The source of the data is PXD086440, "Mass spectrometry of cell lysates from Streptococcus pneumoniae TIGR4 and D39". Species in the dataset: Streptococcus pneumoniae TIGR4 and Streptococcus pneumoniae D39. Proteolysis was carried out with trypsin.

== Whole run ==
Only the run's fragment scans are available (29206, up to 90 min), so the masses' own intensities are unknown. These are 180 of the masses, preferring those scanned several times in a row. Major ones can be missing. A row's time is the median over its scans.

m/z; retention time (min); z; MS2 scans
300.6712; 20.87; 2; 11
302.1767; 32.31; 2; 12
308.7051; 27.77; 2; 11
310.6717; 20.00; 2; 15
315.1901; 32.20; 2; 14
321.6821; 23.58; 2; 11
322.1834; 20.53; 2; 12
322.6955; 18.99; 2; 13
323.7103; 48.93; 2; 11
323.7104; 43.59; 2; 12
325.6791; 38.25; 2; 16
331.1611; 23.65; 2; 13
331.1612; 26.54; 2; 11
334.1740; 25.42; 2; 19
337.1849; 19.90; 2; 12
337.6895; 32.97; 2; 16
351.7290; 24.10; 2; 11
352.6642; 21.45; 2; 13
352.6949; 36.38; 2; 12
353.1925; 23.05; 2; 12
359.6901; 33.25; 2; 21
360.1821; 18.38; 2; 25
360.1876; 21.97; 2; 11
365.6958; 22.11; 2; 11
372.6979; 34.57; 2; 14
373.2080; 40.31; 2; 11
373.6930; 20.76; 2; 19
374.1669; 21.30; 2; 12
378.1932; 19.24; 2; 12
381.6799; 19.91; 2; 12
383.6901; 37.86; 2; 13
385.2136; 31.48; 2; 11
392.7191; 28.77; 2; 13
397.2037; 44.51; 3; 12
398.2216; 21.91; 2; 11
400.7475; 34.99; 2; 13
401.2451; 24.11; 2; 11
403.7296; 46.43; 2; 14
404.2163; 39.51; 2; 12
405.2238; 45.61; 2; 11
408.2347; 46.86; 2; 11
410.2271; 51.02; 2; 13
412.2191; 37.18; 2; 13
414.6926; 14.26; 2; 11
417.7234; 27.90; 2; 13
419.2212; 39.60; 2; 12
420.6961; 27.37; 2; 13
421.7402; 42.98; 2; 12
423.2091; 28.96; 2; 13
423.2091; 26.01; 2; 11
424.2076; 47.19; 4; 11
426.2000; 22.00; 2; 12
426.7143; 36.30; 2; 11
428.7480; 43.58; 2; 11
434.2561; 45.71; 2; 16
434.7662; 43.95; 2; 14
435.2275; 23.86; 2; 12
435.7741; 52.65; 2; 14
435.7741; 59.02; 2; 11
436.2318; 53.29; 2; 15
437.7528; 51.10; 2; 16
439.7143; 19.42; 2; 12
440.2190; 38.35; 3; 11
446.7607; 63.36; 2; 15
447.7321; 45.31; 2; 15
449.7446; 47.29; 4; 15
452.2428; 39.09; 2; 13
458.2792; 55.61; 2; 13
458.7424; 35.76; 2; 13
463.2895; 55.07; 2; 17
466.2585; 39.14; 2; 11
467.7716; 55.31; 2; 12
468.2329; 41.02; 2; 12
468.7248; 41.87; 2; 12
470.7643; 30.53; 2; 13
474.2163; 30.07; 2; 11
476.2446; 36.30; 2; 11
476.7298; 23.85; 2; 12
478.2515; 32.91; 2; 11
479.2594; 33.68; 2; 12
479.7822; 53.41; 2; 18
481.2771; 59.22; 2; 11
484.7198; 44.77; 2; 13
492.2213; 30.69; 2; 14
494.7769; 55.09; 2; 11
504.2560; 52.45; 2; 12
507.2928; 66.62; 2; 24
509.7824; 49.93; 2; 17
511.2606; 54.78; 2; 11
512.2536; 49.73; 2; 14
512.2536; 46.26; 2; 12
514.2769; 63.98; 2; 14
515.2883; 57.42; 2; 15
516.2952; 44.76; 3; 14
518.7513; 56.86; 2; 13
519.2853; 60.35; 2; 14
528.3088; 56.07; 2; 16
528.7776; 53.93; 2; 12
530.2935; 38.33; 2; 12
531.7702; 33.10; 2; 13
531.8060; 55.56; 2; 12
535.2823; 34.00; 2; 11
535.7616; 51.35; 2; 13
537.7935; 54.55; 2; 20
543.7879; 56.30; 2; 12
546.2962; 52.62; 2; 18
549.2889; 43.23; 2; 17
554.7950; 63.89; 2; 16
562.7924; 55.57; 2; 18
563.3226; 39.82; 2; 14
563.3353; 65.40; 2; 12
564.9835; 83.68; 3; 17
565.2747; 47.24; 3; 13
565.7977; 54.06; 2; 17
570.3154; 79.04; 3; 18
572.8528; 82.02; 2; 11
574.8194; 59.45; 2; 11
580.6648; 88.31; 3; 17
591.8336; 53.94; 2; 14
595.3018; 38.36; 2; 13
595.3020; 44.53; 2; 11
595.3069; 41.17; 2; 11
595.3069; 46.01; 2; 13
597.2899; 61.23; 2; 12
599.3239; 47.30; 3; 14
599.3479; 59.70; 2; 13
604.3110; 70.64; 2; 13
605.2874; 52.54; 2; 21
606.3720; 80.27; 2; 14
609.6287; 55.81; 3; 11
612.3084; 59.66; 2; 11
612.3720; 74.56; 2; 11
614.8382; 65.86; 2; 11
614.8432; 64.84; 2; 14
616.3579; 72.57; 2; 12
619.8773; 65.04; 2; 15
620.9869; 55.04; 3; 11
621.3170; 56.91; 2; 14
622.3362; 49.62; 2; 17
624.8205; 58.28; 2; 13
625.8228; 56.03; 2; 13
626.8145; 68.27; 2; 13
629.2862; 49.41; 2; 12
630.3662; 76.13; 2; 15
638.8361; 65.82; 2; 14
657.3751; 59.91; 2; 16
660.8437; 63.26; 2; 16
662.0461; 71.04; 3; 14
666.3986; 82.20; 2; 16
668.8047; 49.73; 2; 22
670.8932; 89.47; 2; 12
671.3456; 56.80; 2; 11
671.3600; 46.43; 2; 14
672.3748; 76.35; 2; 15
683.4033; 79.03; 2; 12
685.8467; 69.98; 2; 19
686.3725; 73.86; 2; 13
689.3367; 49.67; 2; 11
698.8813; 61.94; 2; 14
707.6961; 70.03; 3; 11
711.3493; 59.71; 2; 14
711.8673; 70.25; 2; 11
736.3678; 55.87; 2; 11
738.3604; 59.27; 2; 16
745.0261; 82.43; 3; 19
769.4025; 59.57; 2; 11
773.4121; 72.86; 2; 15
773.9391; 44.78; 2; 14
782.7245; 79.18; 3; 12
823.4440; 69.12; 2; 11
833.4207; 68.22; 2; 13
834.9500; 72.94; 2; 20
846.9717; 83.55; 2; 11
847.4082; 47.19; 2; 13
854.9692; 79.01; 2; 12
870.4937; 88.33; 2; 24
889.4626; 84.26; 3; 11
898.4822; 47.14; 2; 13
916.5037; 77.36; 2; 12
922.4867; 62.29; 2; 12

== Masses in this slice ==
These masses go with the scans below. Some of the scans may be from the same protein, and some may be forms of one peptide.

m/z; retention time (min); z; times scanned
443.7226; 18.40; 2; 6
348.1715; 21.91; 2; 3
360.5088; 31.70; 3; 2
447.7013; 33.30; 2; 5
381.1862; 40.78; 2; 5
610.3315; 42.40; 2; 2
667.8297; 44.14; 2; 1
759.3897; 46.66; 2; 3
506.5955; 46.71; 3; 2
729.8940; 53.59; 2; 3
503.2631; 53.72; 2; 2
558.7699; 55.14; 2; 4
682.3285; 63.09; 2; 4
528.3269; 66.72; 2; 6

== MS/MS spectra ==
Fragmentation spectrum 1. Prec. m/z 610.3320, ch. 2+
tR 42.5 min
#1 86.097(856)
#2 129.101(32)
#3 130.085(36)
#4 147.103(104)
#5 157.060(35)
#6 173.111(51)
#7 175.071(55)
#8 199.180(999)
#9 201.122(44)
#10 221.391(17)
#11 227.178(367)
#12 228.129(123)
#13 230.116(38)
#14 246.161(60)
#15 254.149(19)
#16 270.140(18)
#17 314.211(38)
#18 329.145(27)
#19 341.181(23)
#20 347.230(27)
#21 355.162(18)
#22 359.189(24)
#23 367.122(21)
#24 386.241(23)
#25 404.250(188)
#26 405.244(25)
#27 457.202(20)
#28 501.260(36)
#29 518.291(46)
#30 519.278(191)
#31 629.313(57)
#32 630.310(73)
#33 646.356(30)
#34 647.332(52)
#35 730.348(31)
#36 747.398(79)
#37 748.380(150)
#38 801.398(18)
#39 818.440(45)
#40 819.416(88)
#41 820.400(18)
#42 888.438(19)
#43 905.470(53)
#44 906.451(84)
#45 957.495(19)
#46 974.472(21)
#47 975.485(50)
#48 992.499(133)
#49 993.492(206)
Ion assignments:
| m/z | ion |
|---|---|
| 347.23 | y3 +TVK |
| 404.25 | y4 +G |
| 519.28 | y5 +N[Deamidated] |
| 647.33 | y6 +Q |
| 748.38 | y7 +T |
| 819.42 | y8 +A |
| 906.45 | y9 +S |
| 993.49 | y10 +S |
| 227.18 | b2 +LL |
| 314.21 | b3 +S |
| 974.47 | b10 |
| 129.10 | y1-18 |
| 130.09 | y1-17 |
| 386.24 | y4-18 |
| 501.26 | y5-18 |
| 630.31 | y6-17 |
| 801.40 | y8-18 |
| 888.44 | y9-18 |
| 975.49 | y10-18 |
| 199.18 | a2 |
| 157.06 | internal SS-18 |
| 175.07 | internal SS |
| 201.12 | internal LS |
| 86.10 | immonium L/I |
Candidate sequences:
  LLSSATQN[Deamidated]GTVK	0.98

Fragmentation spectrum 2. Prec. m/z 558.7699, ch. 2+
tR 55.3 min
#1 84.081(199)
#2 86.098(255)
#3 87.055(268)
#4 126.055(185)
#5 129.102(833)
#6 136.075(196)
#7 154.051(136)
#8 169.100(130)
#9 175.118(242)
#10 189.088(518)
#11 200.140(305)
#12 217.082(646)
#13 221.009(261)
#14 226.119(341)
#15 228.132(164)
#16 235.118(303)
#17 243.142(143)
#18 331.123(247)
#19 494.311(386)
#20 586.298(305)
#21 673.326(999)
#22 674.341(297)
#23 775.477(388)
Ion assignments:
| m/z | ion |
|---|---|
| 175.12 | y1 +R |
| 586.30 | y4 +FYT |
| 673.33 | y5 +S |
| 217.08 | b2 +SE |
| 331.12 | b3 +N |
| 189.09 | a2 |
| 200.14 | internal NI-28 |
| 228.13 | internal NI |
| 86.10 | immonium L/I |
| 87.06 | immonium N |
| 136.08 | immonium Y |
Candidate sequences:
  SENISFYTR	0.99

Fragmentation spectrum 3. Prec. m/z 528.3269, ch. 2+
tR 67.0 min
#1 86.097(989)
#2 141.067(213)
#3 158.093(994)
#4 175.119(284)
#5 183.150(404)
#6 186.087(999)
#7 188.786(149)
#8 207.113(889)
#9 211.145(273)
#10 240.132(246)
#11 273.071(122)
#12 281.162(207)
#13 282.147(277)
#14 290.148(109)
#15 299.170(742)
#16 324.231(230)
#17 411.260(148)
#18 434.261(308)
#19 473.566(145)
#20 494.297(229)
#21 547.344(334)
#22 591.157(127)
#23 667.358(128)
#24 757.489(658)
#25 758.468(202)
Ion assignments:
| m/z | ion |
|---|---|
| 434.26 | y4 |
| 547.34 | y5 +L |
| 757.49 | y7 +PI |
| 186.09 | b2 +NA |
| 299.17 | b3 +I |
| 281.16 | b3-18 |
| 282.15 | b3-17 |
| 158.09 | a2 |
| 183.15 | internal IP-28 |
| 211.15 | internal IP |
| 411.26 | internal PILS |
| 86.10 | immonium L/I |
Candidate sequences:
  NAIPILSTVK	0.90

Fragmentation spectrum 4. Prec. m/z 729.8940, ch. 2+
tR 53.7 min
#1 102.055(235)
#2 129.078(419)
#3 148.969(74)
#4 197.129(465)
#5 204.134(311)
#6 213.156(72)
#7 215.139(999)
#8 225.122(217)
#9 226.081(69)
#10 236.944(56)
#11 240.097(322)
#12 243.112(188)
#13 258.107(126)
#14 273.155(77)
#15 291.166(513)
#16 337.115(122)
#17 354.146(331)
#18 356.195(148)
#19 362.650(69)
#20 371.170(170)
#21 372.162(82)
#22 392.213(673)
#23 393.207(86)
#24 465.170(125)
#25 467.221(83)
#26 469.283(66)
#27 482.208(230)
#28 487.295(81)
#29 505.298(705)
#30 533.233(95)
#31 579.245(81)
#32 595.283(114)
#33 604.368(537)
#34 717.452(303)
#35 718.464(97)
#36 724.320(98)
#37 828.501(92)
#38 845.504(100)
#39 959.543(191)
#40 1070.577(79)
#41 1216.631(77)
Ion assignments:
| m/z | ion |
|---|---|
| 204.13 | y2 +GK |
| 291.17 | y3 +S |
| 392.21 | y4 +T |
| 505.30 | y5 +L |
| 604.37 | y6 +V |
| 717.45 | y7 +I |
| 845.50 | y8 +Q |
| 959.54 | y9 +N |
| 273.16 | y3-18 |
| 487.30 | y5-18 |
| 1070.58 | y10-17 |
| 225.12 | b2-18 |
| 724.32 | b6-18 |
| 102.06 | a1 |
| 215.14 | a2 |
| 240.10 | internal EQ-18 |
| 258.11 | internal EQ |
| 356.20 | internal NQI |
| 371.17 | internal QNQ |
Candidate sequences:
  EIEQNQIVLTSGK	0.99

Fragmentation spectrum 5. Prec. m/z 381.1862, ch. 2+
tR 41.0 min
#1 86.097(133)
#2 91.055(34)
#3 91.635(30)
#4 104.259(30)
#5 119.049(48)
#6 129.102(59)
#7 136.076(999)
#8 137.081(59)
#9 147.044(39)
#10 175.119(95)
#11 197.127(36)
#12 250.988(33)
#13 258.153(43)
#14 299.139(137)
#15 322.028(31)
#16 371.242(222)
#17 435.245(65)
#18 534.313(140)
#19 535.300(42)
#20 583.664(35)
Ion assignments: none made
Candidate sequences: unidentified

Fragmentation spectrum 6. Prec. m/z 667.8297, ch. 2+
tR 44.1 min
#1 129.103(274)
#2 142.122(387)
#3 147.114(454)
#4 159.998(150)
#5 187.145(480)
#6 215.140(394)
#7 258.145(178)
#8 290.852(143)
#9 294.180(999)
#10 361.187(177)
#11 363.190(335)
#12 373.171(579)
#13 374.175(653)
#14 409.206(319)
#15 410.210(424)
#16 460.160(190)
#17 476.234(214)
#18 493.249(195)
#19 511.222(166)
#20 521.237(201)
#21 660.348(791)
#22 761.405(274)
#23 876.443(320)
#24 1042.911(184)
Ion assignments: none made
Candidate sequences: no peptide assigned

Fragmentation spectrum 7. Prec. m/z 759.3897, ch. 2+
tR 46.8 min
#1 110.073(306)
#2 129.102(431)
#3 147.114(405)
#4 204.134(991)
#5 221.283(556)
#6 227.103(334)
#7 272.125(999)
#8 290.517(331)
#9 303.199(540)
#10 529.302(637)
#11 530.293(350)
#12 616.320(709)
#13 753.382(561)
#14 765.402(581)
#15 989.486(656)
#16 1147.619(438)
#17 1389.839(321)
Ion assignments:
| m/z | ion |
|---|---|
| 147.11 | y1 +K |
| 204.13 | y2 +G |
| 303.20 | y3 +V |
| 529.30 | y5 +PE |
| 616.32 | y6 +S |
| 753.38 | y7 +H |
| 272.13 | b3 +DGV |
| 765.40 | b8 |
| 989.49 | b10 +HS |
| 129.10 | y1-18 |
| 227.10 | internal PE |
| 110.07 | immonium H |
Candidate sequences:
  DGVVSAHVHSPEVGK	0.99

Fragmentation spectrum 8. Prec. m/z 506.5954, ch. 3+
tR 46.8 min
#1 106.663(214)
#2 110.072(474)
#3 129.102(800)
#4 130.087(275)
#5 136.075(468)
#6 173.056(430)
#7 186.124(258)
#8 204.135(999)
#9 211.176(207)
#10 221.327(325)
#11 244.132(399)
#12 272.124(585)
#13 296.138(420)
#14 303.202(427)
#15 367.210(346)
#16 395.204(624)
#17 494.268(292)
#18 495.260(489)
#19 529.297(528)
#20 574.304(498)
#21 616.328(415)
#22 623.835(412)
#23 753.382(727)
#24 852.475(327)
The same neutral mass as scan 7, in a different charge state and at about the same time. Shared peaks include scan 7's b3, y2, y3, y5, y6 and y7.
Ion assignments:
| m/z | ion |
|---|---|
| 204.14 | y2 +GK |
| 303.20 | y3 +V |
| 529.30 | y5 +PE |
| 616.33 | y6 +S |
| 753.38 | y7 +H |
| 495.26 | y9(2+) +HV |
| 574.30 | y11(2+) +SA |
| 623.84 | y12(2+) +V |
| 173.06 | b2 +DG |
| 272.12 | b3 +V |
| 129.10 | y1-18 |
| 130.09 | y1-17 |
| 186.12 | y2-18 |
| 244.13 | a3 |
| 395.20 | internal VSAH |
| 110.07 | immonium H |
Candidate sequences:
  DGVVSAHVHSPEVGK	0.99

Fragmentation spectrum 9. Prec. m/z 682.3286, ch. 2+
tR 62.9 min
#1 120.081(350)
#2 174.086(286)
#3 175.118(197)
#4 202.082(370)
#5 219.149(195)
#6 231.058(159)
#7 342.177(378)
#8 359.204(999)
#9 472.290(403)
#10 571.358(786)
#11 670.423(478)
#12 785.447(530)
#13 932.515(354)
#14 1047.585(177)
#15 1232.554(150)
Ion assignments:
| m/z | ion |
|---|---|
| 175.12 | y1 +R |
| 359.20 | y3 +PS |
| 472.29 | y4 +I |
| 571.36 | y5 +V |
| 670.42 | y6 +V |
| 785.45 | y7 +D |
| 932.52 | y8 +F |
| 202.08 | b2 +NS |
| 342.18 | y3-17 |
| 174.09 | a2 |
| 120.08 | immonium F |
Candidate sequences:
  NSDDFDVVIPSR	0.99

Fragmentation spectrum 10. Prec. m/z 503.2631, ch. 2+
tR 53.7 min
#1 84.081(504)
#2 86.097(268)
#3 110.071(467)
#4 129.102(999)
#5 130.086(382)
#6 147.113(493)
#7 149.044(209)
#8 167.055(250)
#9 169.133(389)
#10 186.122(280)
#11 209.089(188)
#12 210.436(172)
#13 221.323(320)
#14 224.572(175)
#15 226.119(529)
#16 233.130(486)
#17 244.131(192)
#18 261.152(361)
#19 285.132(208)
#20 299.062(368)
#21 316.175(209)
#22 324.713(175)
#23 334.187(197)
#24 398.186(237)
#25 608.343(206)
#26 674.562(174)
Ion assignments:
| m/z | ion |
|---|---|
| 147.11 | y1 +K |
| 261.15 | y2 +N |
| 608.34 | y5 +FSI |
| 398.19 | b3 +M[Oxidation]IH |
| 129.10 | y1-18 |
| 130.09 | y1-17 |
| 244.13 | y2-17 |
| 334.19 | b3-64 |
| 233.13 | a2 |
| 84.08 | immonium K-17 |
| 86.10 | immonium L/I |
| 110.07 | immonium H |
Candidate sequences:
  M[Oxidation]IHFSINK	0.90

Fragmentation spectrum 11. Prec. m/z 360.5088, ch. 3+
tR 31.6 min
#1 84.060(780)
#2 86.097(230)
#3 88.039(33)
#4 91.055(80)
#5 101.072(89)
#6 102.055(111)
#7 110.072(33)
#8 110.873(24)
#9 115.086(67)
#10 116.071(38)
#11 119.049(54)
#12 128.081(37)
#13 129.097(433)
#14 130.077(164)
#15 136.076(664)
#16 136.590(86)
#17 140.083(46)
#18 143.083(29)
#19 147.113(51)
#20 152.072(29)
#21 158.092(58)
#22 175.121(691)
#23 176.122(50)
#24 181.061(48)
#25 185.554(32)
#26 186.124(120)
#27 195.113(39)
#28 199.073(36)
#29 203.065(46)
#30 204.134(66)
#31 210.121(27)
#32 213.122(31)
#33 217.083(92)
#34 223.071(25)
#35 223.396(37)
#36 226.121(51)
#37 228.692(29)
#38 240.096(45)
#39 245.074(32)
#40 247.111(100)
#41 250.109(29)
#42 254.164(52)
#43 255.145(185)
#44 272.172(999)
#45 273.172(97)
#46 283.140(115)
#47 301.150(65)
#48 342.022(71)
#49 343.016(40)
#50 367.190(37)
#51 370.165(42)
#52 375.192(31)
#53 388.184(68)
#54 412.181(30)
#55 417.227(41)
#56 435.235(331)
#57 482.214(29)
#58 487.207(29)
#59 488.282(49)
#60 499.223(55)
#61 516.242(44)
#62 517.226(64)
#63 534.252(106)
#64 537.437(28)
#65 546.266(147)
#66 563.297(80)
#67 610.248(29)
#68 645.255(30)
Ion assignments:
| m/z | ion |
|---|---|
| 175.12 | y1 +R |
| 272.17 | y2 +P |
| 136.59 | y2(2+) |
| 435.24 | y3 +Y |
| 563.30 | y4 +Q |
| 186.12 | b2 +GK |
| 301.15 | b3 +D |
| 388.18 | b4 +S |
| 517.23 | b5 +E |
| 158.09 | y1-17 |
| 254.16 | y2-18 |
| 255.15 | y2-17 |
| 417.23 | y3-18 |
| 546.27 | y4-17 |
| 283.14 | b3-18 |
| 499.22 | b5-18 |
| 250.11 | b5-18(2+) |
| 199.07 | internal SE-18 |
| 203.07 | internal DS |
| 217.08 | internal SE |
| 88.04 | immonium D |
| 101.07 | immonium Q |
| 102.06 | immonium E |
| 136.08 | immonium Y |
| 176.12 | y1 13C |
Candidate sequences:
  GKDSEQYPR	0.99

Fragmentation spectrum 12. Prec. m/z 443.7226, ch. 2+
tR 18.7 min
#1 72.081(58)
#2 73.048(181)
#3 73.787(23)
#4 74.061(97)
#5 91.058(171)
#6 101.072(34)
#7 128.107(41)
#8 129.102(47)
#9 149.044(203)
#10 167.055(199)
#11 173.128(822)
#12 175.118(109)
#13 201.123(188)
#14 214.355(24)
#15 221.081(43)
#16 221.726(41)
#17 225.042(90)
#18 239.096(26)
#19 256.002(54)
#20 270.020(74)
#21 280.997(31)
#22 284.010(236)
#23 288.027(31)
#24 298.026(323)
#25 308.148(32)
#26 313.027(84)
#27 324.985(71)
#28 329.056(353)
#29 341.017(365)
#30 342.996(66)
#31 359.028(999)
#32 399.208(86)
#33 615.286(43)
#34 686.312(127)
Ion assignments:
| m/z | ion |
|---|---|
| 175.12 | y1 +R |
| 399.21 | y3 +SH |
| 615.29 | y5 +TD |
| 308.15 | y5(2+) |
| 686.31 | y6 +A |
| 201.12 | b2 +TV |
| 74.06 | a1 |
| 173.13 | a2 |
| 72.08 | immonium V |
Candidate sequences:
  TVATDSHR	0.98

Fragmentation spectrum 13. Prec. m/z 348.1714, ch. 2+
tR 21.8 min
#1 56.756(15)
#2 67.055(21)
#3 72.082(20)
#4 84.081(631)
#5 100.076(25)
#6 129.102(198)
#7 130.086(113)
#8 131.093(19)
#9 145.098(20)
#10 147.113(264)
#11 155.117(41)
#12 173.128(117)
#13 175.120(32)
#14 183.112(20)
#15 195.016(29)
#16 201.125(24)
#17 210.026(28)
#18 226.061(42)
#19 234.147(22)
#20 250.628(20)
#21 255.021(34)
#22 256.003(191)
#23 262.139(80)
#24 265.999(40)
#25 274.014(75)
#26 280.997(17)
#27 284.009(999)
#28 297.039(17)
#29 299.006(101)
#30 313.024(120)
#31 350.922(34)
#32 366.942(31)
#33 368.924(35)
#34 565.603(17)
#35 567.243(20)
Ion assignments: none made
Candidate sequences: not identified

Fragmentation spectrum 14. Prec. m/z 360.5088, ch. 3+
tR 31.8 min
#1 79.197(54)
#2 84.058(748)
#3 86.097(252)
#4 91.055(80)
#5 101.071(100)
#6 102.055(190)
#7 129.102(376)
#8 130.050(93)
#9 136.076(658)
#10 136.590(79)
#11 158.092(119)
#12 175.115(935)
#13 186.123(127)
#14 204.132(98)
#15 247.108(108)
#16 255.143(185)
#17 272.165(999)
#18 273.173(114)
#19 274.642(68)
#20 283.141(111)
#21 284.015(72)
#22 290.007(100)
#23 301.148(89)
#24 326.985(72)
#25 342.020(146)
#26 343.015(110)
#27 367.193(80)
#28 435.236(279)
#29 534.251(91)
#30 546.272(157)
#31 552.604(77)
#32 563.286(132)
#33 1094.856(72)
Same precursor as scan 11 and at about the same time. The peaks in common include scan 11's b2, b3, y1, y2, y2(2+), y3 and y4.
Ion assignments:
| m/z | ion |
|---|---|
| 175.12 | y1 +R |
| 272.17 | y2 +P |
| 136.59 | y2(2+) |
| 435.24 | y3 +Y |
| 563.29 | y4 +Q |
| 186.12 | b2 +GK |
| 301.15 | b3 +D |
| 158.09 | y1-17 |
| 255.14 | y2-17 |
| 546.27 | y4-17 |
| 283.14 | b3-18 |
| 101.07 | immonium Q |
| 102.06 | immonium E |
| 136.08 | immonium Y |
Candidate sequences:
  GKDSEQYPR	0.99

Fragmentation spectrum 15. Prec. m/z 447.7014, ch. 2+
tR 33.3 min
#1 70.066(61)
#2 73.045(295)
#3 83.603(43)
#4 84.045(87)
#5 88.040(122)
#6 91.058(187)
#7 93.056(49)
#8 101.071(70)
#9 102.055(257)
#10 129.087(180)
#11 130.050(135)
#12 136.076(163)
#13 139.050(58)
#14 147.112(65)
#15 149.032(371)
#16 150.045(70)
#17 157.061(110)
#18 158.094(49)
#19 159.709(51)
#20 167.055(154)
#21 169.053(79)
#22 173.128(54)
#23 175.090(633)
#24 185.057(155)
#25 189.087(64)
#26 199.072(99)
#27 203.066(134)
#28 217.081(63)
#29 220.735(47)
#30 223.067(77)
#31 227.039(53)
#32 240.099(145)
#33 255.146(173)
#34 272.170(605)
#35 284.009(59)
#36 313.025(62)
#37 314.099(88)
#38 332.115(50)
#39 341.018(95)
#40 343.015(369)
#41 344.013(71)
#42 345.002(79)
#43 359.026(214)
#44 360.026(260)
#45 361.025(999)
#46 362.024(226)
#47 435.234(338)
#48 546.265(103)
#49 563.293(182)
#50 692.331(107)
Compared with scan 11, this peptide measures about 185.12 Da lighter. The peaks in common include scan 11's y2, y3 and y4. Shifted by that mass: scan 11's b4 to 203.07 (b2 here), b5 to 332.12 (b3 here).
Ion assignments:
| m/z | ion |
|---|---|
| 272.17 | y2 +PR |
| 435.23 | y3 +Y |
| 563.29 | y4 +Q |
| 692.33 | y5 +E |
| 203.07 | b2 +DS |
| 332.12 | b3 +E |
| 158.09 | y1-17 |
| 255.15 | y2-17 |
| 546.27 | y4-17 |
| 185.06 | b2-18 |
| 314.10 | b3-18 |
| 88.04 | a1 |
| 70.07 | immonium P |
| 84.05 | immonium E-18 |
| 101.07 | immonium Q |
| 102.06 | immonium E |
| 136.08 | immonium Y |
Candidate sequences:
  DSEQYPR	0.95

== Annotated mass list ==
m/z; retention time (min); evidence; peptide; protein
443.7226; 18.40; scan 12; TVATDSHR; dnaN
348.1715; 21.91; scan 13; unknown; -
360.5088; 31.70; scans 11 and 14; GKDSEQYPR; dnaN
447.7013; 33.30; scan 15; DSEQYPR; dnaN
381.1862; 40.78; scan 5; unknown; -
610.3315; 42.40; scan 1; LLSSATQN[Deamidated]GTVK; dnaN
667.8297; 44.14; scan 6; unknown; -
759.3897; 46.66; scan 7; DGVVSAHVHSPEVGK; dnaN
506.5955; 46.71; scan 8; DGVVSAHVHSPEVGK; dnaN
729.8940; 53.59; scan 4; EIEQNQIVLTSGK; dnaN
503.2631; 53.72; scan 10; M[Oxidation]IHFSINK; dnaN
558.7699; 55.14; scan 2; SENISFYTR; dnaN
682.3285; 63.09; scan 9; NSDDFDVVIPSR; dnaN
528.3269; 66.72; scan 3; NAIPILSTVK; dnaN

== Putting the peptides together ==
- Scans 1, 2, 3, 4, 7, 8, 9, 10, 11, 12, 14 and 15: 10 peptides of Beta sliding clamp (dnaN, O06672). These scans cover residues 1-8, 26-35, 98-110, 117-125, 177-184, 195-206, 235-243, 280-291 and 296-310 of its 378 residues.